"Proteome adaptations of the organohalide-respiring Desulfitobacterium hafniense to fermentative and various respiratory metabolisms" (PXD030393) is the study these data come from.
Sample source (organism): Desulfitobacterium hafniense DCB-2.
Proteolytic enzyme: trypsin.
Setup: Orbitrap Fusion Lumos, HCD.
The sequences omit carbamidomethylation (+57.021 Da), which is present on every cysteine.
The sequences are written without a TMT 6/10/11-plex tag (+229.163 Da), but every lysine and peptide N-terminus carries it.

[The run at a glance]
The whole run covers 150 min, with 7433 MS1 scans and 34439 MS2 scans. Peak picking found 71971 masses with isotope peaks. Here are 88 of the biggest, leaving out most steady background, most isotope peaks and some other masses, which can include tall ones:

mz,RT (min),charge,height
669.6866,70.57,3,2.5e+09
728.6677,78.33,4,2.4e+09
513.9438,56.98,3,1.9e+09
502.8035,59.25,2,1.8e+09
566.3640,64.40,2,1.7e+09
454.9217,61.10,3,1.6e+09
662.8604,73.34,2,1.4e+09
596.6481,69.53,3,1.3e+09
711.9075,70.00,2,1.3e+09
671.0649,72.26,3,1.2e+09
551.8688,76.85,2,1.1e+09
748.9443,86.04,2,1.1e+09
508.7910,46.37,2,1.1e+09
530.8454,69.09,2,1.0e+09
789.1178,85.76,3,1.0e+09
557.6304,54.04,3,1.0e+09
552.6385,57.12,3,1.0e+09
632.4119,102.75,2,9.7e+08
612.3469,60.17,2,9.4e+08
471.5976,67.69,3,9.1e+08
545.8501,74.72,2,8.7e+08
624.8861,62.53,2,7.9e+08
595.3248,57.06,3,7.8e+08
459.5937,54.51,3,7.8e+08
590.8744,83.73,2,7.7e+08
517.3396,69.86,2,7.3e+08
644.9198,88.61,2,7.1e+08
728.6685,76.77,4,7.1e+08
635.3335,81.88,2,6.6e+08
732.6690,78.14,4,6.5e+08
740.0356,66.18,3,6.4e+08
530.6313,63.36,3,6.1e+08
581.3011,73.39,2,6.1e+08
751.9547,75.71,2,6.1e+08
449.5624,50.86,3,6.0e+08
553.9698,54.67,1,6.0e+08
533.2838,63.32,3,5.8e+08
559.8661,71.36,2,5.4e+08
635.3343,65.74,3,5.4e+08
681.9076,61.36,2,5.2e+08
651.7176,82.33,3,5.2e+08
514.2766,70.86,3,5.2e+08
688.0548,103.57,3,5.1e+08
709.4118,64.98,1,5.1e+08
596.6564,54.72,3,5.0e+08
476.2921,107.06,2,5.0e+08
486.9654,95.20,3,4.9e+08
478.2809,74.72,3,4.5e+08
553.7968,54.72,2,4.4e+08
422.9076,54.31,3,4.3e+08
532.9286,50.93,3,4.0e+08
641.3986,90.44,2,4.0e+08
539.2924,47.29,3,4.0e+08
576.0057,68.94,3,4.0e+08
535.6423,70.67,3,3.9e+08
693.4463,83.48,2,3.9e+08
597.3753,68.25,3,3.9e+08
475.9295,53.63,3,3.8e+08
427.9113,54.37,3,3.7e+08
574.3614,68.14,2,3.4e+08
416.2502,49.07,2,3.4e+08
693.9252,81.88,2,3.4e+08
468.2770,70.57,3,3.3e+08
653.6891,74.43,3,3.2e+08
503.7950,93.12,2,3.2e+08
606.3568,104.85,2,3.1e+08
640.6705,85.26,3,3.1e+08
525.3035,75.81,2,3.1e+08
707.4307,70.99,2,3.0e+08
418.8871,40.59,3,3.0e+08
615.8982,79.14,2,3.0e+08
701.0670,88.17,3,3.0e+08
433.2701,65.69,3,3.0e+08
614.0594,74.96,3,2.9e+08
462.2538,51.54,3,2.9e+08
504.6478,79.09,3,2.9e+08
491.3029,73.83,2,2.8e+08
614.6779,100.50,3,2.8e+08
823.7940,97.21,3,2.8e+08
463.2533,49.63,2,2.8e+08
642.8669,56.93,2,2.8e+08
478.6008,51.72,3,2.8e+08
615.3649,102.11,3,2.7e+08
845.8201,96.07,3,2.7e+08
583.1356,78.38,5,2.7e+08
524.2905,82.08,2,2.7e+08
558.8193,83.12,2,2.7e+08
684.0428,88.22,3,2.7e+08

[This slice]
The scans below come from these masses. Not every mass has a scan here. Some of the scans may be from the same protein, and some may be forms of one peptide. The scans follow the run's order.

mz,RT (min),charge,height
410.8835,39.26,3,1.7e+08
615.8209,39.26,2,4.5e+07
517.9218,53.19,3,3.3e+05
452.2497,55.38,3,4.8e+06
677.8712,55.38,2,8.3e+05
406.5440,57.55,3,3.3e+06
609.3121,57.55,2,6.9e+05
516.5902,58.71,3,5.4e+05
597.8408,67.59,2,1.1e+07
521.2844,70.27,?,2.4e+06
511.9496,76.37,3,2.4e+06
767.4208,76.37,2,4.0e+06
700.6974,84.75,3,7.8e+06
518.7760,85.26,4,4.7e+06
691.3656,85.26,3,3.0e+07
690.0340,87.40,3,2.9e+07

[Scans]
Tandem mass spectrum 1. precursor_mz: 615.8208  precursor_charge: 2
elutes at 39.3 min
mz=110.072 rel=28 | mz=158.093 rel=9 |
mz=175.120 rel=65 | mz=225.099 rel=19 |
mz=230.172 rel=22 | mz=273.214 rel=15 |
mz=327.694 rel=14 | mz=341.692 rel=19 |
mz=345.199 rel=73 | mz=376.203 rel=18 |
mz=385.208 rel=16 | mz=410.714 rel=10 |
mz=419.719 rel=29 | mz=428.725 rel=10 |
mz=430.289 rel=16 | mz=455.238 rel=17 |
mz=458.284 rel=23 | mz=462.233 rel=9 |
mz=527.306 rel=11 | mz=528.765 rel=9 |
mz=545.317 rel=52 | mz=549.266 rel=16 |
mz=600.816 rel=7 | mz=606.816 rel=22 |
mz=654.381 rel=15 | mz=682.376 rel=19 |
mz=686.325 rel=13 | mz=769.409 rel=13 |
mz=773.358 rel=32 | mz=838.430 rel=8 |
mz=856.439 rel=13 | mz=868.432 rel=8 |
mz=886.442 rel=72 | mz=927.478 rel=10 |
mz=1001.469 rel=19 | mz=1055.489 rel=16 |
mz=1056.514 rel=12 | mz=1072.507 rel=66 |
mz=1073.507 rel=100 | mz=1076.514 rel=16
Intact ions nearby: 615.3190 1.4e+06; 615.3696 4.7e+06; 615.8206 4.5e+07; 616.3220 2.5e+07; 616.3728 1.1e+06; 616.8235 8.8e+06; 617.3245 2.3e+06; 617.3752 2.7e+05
Possible sequences:
* DISHSSAER [99%]
Protein: Adenylosuccinate lyase (Dhaf_1473, B8FP00)
What each peak is: 110.072 (Imm-H) | 158.093 (y1-NH3) | 175.120 (y1) | 225.099 (internal SH) | 230.172 (whole tag) | 341.692 (b4++) | 345.199 (b1) | 376.203 (b5-H2O++) | 385.208 (b5++) | 419.719 (b6-H2O++) | 428.725 (b6++) | 430.289 (a2) | 455.238 (b7-H2O++) | 458.284 (b2) | 462.233 (y4) | 527.306 (b3-H2O) | 528.765 (b8++) | 545.317 (b3) | 549.266 (y5) | 606.816 (precursor-H2O++) | 654.381 (a4) | 682.376 (b4) | 686.325 (y6) | 769.409 (b5) | 773.358 (y7) | 838.430 (b6-H2O) | 856.439 (b6) | 868.432 (y8-H2O) | 886.442 (y8) | 927.478 (b7) | 1056.514 (b8)

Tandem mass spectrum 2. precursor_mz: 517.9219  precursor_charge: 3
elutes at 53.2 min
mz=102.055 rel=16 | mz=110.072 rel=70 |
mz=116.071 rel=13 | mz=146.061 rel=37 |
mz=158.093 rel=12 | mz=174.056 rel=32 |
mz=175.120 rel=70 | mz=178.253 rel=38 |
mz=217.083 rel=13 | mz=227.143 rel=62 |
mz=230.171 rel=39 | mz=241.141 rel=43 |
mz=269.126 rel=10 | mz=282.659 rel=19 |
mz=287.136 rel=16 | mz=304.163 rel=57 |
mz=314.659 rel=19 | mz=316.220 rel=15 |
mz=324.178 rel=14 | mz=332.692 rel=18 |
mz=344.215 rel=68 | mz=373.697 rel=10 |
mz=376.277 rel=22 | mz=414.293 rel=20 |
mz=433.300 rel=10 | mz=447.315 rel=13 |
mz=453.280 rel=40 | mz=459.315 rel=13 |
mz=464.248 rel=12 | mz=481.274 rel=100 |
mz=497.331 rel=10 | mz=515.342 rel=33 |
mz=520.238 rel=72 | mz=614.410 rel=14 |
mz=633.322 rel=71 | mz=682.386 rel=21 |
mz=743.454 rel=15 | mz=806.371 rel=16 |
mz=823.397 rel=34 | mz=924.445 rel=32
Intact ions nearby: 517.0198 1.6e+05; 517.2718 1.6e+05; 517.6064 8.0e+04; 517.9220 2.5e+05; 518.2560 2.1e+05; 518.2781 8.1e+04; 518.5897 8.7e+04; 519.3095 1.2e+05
Possible sequences:
* NHM[Oxidation]TW[Trp->Kynurenin]LSEER [90%]
Protein: histidine kinase (Dhaf_3738, B8FRJ4)
What each peak is: 102.055 (Imm-E) | 110.072 (Imm-H) | 158.093 (y1-NH3) | 175.120 (y1) | 217.083 (internal SE) | 230.171 (whole tag) | 241.141 (b2++) | 287.136 (y2-NH3) | 304.163 (y2) | 314.659 (b3++) | 316.220 (a1) | 344.215 (b1) | 453.280 (a2) | 464.248 (b2-NH3) | 481.274 (b2) | 520.238 (y4) | 633.322 (y5) | 806.371 (y6-NH3) | 823.397 (y6) | 924.445 (y7)

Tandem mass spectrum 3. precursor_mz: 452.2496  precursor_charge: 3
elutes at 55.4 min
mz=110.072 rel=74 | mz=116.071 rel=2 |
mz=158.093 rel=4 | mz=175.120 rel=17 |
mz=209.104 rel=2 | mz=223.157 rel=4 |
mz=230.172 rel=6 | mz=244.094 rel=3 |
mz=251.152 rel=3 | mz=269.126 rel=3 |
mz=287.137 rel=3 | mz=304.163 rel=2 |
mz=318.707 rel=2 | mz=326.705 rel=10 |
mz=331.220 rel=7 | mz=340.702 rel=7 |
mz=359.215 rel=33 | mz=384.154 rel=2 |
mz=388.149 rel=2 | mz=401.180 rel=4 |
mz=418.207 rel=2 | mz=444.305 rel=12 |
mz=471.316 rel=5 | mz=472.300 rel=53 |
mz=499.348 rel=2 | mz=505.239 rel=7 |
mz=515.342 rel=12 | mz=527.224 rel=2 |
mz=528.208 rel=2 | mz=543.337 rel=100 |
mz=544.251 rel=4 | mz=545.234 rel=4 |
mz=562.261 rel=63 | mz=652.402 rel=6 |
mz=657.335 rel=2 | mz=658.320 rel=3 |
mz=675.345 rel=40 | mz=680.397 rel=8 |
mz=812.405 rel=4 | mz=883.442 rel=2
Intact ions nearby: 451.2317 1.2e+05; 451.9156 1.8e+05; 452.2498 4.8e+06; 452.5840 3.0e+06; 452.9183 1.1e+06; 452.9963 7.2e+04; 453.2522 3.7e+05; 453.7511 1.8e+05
Possible sequences:
* EIAHLGSNER [99%]
Protein: PAS modulated sigma54 specific transcriptional regulator, Fis family (Dhaf_1727, B8FPV9)
What each peak is: 110.072 (Imm-H) | 158.093 (y1-NH3) | 175.120 (y1) | 209.104 (internal AH) | 223.157 (internal HL-CO) | 230.172 (whole tag) | 244.094 (internal NE) | 251.152 (internal HL) | 287.137 (y2-NH3) | 304.163 (y2) | 331.220 (a1) | 340.702 (b4++) | 359.215 (b1) | 388.149 (internal GSNE) | 401.180 (y3-NH3) | 418.207 (y3) | 444.305 (a2) | 472.300 (b2) | 505.239 (y4) | 515.342 (a3) | 543.337 (b3) | 544.251 (y5-H2O) | 545.234 (y5-NH3) | 562.261 (y5) | 652.402 (a4) | 657.335 (y6-H2O) | 658.320 (y6-NH3) | 675.345 (y6) | 680.397 (b4) | 812.405 (y7) | 883.442 (y8)

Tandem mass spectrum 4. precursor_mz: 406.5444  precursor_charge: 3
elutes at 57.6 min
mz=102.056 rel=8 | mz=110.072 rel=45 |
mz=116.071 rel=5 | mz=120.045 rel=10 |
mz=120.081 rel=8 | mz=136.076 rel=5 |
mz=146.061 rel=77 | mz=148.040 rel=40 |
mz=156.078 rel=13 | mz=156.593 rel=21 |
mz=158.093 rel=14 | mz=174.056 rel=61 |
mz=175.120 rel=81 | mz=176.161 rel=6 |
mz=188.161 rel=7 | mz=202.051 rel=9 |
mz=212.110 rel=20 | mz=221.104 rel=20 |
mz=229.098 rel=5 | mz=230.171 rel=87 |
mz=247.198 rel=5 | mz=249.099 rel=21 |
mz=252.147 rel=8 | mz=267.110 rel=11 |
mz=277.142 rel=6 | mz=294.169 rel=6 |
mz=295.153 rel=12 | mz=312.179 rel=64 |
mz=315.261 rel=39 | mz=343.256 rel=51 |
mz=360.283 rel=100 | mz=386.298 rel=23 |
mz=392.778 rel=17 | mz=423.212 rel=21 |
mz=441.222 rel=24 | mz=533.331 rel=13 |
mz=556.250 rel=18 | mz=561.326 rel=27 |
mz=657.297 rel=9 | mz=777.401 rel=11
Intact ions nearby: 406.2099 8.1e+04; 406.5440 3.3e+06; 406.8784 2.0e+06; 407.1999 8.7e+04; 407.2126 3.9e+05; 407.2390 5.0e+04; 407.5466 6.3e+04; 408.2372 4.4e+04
Possible sequences:
* IW[Dioxidation]TDEHR [90%]
Protein: Adenylosuccinate lyase (Dhaf_1473, B8FP00)
What each peak is: 102.056 (Imm-E) | 110.072 (Imm-H) | 156.593 (y2++) | 158.093 (y1-NH3) | 175.120 (y1) | 212.110 (y3-H2O++) | 230.171 (whole tag) | 249.099 (internal EH-H2O) | 267.110 (internal EH) | 294.169 (y2-H2O) | 295.153 (y2-NH3) | 312.179 (y2) | 315.261 (a1) | 343.256 (b1) | 423.212 (y3-H2O) | 441.222 (y3) | 533.331 (a2) | 556.250 (y4) | 561.326 (b2) | 657.297 (y5) | 777.401 (b4)

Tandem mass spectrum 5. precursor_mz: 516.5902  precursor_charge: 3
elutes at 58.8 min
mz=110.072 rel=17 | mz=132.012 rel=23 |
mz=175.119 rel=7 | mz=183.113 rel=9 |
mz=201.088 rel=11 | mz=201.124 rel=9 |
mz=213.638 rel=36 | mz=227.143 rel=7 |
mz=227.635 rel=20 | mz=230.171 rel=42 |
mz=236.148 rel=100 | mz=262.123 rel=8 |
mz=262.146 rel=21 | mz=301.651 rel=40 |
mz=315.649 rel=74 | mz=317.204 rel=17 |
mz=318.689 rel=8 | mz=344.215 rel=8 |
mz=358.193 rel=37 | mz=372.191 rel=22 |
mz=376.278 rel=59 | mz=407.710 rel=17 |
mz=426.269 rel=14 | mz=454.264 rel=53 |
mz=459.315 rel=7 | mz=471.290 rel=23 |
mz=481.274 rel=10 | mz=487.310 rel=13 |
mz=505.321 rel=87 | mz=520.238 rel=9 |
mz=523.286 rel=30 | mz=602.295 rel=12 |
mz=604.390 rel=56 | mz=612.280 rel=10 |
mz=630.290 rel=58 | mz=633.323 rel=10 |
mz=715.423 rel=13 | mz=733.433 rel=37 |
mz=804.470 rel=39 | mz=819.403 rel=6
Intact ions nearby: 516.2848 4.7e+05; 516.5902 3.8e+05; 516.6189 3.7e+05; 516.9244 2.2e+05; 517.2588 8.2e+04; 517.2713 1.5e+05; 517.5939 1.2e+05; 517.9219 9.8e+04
Compared with scan 2, the neutral mass is about 4.00 Da lighter. The peaks in common include scan 2's b1, b2, y1, y4 and y5. Shifted by that mass: scan 2's y6 to 819.403.
Possible sequences:
* NHM[Oxidation]TWLSEER [90%]
Protein: histidine kinase (Dhaf_3738, B8FRJ4)
What each peak is: 110.072 (Imm-H) | 175.119 (y1) | 230.171 (whole tag) | 344.215 (b1) | 481.274 (b2) | 520.238 (y4) | 633.323 (y5) | 819.403 (y6)

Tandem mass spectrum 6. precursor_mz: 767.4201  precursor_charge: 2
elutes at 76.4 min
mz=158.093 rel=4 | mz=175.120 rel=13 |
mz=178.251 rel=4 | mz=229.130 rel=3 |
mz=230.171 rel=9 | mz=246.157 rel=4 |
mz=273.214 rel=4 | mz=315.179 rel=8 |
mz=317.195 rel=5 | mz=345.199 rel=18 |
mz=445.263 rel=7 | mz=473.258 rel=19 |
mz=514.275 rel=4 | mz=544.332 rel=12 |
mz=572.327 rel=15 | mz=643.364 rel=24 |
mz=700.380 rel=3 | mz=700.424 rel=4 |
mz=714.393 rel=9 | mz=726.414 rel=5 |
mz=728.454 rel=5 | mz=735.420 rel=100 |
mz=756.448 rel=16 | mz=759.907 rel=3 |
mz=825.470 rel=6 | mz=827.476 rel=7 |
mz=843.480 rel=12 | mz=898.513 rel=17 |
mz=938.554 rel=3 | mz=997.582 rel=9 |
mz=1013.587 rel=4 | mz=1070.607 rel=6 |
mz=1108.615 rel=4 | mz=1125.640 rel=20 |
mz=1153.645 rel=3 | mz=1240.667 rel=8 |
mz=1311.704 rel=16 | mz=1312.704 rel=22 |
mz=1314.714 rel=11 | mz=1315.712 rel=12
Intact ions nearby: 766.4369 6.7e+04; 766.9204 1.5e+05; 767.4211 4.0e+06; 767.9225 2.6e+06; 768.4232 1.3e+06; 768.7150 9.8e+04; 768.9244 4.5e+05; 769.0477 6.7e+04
Possible sequences:
* DQVAISLGGM[Oxidation]AAR [99%]
Protein: Nitrite and sulphite reductase 4Fe-4S region (Dhaf_0868, B8FX45)
What each peak is: 158.093 (y1-NH3) | 175.120 (y1) | 229.130 (y2-NH3) | 230.171 (whole tag) | 246.157 (y2) | 317.195 (y3) | 345.199 (b1) | 445.263 (a2) | 473.258 (b2) | 514.275 (y6-CH4SO) | 544.332 (a3) | 572.327 (b3) | 643.364 (b4) | 714.393 (y8-CH4SO) | 728.454 (a5) | 735.420 (precursor-CH4SO++) | 756.448 (b5) | 825.470 (b6-H2O) | 827.476 (y9-CH4SO) | 843.480 (b6) | 898.513 (y10-CH4SO) | 938.554 (b7-H2O) | 997.582 (y11-CH4SO) | 1013.587 (b8) | 1070.607 (b9) | 1125.640 (y12-CH4SO) | 1153.645 (b10-CH4SO)

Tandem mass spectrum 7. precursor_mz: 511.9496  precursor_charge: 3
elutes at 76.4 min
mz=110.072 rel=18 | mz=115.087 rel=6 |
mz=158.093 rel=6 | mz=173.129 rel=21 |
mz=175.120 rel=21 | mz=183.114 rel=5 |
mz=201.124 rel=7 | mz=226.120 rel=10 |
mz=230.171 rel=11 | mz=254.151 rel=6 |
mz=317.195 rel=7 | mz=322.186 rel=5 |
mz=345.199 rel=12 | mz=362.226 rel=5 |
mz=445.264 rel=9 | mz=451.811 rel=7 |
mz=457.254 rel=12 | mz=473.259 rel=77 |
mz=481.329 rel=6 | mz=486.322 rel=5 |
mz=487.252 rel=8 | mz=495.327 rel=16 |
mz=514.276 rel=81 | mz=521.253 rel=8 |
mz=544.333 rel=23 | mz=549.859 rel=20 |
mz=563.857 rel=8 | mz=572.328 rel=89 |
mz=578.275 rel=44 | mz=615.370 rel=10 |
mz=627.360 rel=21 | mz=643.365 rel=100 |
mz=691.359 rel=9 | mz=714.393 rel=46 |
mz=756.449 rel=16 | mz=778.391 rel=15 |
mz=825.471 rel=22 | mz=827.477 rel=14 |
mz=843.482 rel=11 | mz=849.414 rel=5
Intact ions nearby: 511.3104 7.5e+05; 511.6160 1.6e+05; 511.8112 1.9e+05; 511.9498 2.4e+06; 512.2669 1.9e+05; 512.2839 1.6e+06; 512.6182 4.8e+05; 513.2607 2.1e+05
Same neutral mass as scan 6, at another charge and at about the same time. Recurring here: that scan's b1, b2, b3, b4, b5, b6, y1 and y3.
Possible sequences:
* DQVAISLGGM[Oxidation]AAR [99%]
Protein: Nitrite and sulphite reductase 4Fe-4S region (Dhaf_0868, B8FX45)
What each peak is: 158.093 (y1-NH3) | 173.129 (internal IS-CO) | 175.120 (y1) | 183.114 (internal IS-H2O) | 201.124 (internal IS) | 230.171 (whole tag) | 317.195 (y3) | 345.199 (b1) | 445.264 (a2) | 457.254 (y5-CH4SO) | 473.259 (b2) | 514.276 (y6-CH4SO) | 521.253 (y5) | 544.333 (a3) | 572.328 (b3) | 578.275 (y6) | 615.370 (a4) | 627.360 (y7-CH4SO) | 643.365 (b4) | 691.359 (y7) | 714.393 (y8-CH4SO) | 756.449 (b5) | 778.391 (y8) | 825.471 (b6-H2O) | 827.477 (y9-CH4SO) | 843.482 (b6)

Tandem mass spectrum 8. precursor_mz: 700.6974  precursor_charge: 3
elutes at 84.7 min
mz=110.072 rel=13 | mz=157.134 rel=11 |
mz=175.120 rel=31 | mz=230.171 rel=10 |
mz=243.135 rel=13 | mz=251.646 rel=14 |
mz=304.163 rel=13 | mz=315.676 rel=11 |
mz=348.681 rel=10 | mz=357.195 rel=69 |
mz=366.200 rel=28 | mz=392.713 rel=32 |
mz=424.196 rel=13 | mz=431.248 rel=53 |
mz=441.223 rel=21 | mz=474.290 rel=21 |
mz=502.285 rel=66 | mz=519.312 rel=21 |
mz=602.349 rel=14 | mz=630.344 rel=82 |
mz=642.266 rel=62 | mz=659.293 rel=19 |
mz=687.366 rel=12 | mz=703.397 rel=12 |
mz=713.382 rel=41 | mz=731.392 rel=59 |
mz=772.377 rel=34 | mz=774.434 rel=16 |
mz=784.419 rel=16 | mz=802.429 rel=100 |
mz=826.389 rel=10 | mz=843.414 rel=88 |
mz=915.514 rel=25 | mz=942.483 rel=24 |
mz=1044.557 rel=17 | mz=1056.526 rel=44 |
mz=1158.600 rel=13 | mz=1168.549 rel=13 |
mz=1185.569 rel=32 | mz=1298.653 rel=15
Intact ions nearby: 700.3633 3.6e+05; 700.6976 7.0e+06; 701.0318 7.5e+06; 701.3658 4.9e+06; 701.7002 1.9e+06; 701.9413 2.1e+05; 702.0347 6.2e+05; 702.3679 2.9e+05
Possible sequences:
* SNAQTALENVALW[Dioxidation]HER [90%]
Protein: Adenylosuccinate lyase (Dhaf_1473, B8FP00)
What each peak is: 110.072 (Imm-H) | 175.120 (y1) | 230.171 (whole tag) | 243.135 (internal LE) | 304.163 (y2) | 424.196 (y3-NH3) | 431.248 (b2) | 441.223 (y3) | 474.290 (a3) | 502.285 (b3) | 602.349 (a4) | 630.344 (b4) | 642.266 (y4-NH3) | 659.293 (y4) | 703.397 (a5) | 713.382 (b5-H2O) | 731.392 (b5) | 772.377 (y5) | 774.434 (a6) | 784.419 (b6-H2O) | 802.429 (b6) | 826.389 (y6-NH3) | 843.414 (y6) | 915.514 (b7) | 942.483 (y7) | 1044.557 (b8) | 1056.526 (y8) | 1158.600 (b9) | 1168.549 (y9-NH3) | 1185.569 (y9) | 1298.653 (y10)

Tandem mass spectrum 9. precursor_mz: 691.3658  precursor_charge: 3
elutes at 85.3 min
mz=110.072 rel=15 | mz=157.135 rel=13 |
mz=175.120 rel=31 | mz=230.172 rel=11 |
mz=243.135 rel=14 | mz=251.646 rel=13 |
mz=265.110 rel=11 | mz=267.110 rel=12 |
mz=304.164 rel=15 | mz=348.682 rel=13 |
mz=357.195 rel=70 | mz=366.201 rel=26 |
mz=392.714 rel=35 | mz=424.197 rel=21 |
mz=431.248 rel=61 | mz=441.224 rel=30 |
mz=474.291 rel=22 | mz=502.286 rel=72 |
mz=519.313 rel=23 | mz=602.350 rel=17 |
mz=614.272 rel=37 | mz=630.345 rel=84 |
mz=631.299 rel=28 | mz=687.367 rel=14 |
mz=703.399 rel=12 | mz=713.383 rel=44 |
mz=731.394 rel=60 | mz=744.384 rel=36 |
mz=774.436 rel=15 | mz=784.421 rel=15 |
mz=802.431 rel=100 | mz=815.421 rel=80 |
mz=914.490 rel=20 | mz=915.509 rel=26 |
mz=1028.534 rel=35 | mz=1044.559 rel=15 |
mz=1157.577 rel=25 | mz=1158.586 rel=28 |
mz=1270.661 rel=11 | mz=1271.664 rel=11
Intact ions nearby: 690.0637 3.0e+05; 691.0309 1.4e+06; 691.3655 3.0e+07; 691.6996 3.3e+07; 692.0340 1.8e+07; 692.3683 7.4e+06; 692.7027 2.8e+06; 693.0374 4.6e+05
Against scan 8, this peptide measures about 27.99 Da lighter. Recurring here: that scan's b4, b5, b6, b7, b8, y1, y2 and y3. Shifted by that mass: scan 8's y4 to 631.299, y5 to 744.384, y6 to 815.421, y7 to 914.490, y8 to 1028.534.
Possible sequences:
* SNAQTALENVALW[Trp->Kynurenin]HER [90%]
Protein: Adenylosuccinate lyase (Dhaf_1473, B8FP00)
What each peak is: 110.072 (Imm-H) | 175.120 (y1) | 230.172 (whole tag) | 243.135 (internal LE) | 267.110 (internal HE) | 304.164 (y2) | 424.197 (y3-NH3) | 431.248 (b2) | 441.224 (y3) | 474.291 (a3) | 502.286 (b3) | 602.350 (a4) | 614.272 (y4-NH3) | 630.345 (b4) | 631.299 (y4) | 703.399 (a5) | 713.383 (b5-H2O) | 731.394 (b5) | 744.384 (y5) | 774.436 (a6) | 784.421 (b6-H2O) | 802.431 (b6) | 815.421 (y6) | 914.490 (y7) | 915.509 (b7) | 1028.534 (y8) | 1044.559 (b8) | 1157.577 (y9) | 1158.586 (y9 M+1) | 1270.661 (y10) | 1271.664 (y10 M+1)

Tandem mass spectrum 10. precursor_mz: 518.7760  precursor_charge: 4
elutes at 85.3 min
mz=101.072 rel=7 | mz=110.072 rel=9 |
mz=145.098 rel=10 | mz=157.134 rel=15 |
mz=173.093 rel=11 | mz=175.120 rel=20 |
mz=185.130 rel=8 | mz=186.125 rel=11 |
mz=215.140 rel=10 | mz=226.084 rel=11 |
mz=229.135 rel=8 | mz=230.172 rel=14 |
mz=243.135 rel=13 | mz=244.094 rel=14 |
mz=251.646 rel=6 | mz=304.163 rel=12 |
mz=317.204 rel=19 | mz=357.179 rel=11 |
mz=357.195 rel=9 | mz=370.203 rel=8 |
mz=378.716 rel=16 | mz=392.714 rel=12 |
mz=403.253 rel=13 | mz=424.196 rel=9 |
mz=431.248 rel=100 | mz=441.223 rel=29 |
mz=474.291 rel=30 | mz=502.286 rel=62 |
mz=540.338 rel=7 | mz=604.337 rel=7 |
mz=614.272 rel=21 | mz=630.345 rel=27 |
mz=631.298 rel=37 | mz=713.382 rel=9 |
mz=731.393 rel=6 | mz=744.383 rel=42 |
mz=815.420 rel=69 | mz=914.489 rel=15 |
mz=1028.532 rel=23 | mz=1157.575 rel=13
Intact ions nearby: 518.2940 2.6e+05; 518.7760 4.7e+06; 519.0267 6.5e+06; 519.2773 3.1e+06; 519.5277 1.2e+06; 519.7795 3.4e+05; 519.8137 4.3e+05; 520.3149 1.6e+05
The same neutral mass as scan 9, at another charge and at about the same time. The peaks in common include scan 9's y2, y3, y4, y5, y6, y7, y8 and y9.
Possible sequences:
* SNAQTALENVALW[Trp->Kynurenin]HER [90%]
Protein: Adenylosuccinate lyase (Dhaf_1473, B8FP00)
What each peak is: 101.072 (Imm-Q) | 110.072 (Imm-H) | 145.098 (internal TA-CO) | 157.134 (internal AL-CO) | 173.093 (internal TA) | 175.120 (y1) | 185.130 (internal AL) | 215.140 (internal LE-CO) | 226.084 (internal EN-H2O) | 230.172 (whole tag) | 243.135 (internal LE) | 244.094 (internal EN) | 304.163 (y2) | 317.204 (b1) | 357.179 (internal LEN) | 403.253 (a2) | 424.196 (y3-NH3) | 431.248 (b2) | 441.223 (y3) | 474.291 (a3) | 502.286 (b3) | 614.272 (y4-NH3) | 630.345 (b4) | 631.298 (y4) | 713.382 (b5-H2O) | 731.393 (b5) | 744.383 (y5) | 815.420 (y6) | 914.489 (y7) | 1028.532 (y8) | 1157.575 (y9)

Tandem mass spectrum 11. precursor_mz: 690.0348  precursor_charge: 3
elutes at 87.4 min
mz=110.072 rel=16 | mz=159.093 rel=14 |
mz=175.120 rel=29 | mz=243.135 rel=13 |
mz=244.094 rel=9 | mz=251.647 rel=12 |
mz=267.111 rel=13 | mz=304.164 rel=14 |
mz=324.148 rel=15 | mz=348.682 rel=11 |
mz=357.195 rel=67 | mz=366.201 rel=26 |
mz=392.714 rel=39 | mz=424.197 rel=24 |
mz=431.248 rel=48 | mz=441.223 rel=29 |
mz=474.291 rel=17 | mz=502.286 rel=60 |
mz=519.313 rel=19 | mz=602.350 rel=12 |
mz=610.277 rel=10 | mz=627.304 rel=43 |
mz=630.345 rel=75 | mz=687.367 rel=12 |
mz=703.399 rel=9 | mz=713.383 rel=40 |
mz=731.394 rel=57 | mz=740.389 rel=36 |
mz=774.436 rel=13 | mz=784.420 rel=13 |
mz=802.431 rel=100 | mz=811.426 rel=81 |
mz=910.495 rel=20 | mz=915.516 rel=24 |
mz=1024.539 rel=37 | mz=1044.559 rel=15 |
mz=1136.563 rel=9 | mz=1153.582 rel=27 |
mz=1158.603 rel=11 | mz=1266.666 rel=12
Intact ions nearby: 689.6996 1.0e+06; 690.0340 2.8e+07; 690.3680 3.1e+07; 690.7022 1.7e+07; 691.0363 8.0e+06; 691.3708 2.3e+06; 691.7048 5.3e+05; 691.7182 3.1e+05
Relative to scan 10, this peptide measures about 3.99 Da lighter. Shared peaks include scan 10's b2, b3, b4, b5, y1, y2 and y3. Moved by the same mass: scan 10's y4 to 627.304, y5 to 740.389, y6 to 811.426, y7 to 910.495, y8 to 1024.539.
Possible sequences:
* SNAQTALENVALWHER [99%]
Protein: Adenylosuccinate lyase (Dhaf_1473, B8FP00)
What each peak is: 110.072 (Imm-H) | 159.093 (Imm-W) | 175.120 (y1) | 243.135 (internal LE) | 244.094 (internal EN) | 267.111 (internal HE) | 304.164 (y2) | 324.148 (internal WH) | 424.197 (y3-NH3) | 431.248 (b2) | 441.223 (y3) | 474.291 (a3) | 502.286 (b3) | 602.350 (a4) | 610.277 (y4-NH3) | 627.304 (y4) | 630.345 (b4) | 703.399 (a5) | 713.383 (b5-H2O) | 731.394 (b5) | 740.389 (y5) | 774.436 (a6) | 784.420 (b6-H2O) | 802.431 (b6) | 811.426 (y6) | 910.495 (y7) | 915.516 (b7) | 1024.539 (y8) | 1044.559 (b8) | 1136.563 (y9-NH3) | 1153.582 (y9) | 1158.603 (b9) | 1266.666 (y10)

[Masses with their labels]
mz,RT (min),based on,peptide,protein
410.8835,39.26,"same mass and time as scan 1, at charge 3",DISHSSAER,Adenylosuccinate lyase (B8FP00)
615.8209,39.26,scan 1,DISHSSAER,Adenylosuccinate lyase (B8FP00)
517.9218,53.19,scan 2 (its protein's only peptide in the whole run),NHM[Oxidation]TW[Trp->Kynurenin]LSEER,histidine kinase (B8FRJ4) (rests on one peptide)
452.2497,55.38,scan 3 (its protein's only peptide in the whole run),EIAHLGSNER,"PAS modulated sigma54 specific transcriptional regulator, Fis family (B8FPV9) (rests on one peptide)"
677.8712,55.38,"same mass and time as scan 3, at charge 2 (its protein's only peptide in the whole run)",EIAHLGSNER,"PAS modulated sigma54 specific transcriptional regulator, Fis family (B8FPV9) (rests on one peptide)"
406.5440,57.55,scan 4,IW[Dioxidation]TDEHR,Adenylosuccinate lyase (B8FP00)
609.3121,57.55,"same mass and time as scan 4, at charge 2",IW[Dioxidation]TDEHR,Adenylosuccinate lyase (B8FP00)
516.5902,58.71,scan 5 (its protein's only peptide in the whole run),NHM[Oxidation]TWLSEER,histidine kinase (B8FRJ4) (rests on one peptide)
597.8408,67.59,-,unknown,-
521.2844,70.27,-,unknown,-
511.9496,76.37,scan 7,DQVAISLGGM[Oxidation]AAR,Nitrite and sulphite reductase 4Fe-4S region (B8FX45)
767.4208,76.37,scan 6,DQVAISLGGM[Oxidation]AAR,Nitrite and sulphite reductase 4Fe-4S region (B8FX45)
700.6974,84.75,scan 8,SNAQTALENVALW[Dioxidation]HER,Adenylosuccinate lyase (B8FP00)
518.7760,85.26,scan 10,SNAQTALENVALW[Trp->Kynurenin]HER,Adenylosuccinate lyase (B8FP00)
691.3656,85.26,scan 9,SNAQTALENVALW[Trp->Kynurenin]HER,Adenylosuccinate lyase (B8FP00)
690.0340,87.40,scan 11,SNAQTALENVALWHER,Adenylosuccinate lyase (B8FP00)

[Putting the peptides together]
- Scans 1, 4, 8, 9, 10 and 11: 3 peptides of Adenylosuccinate lyase (Dhaf_1473, B8FP00). These scans cover residues 13-19 and 286-310 of its 431 residues.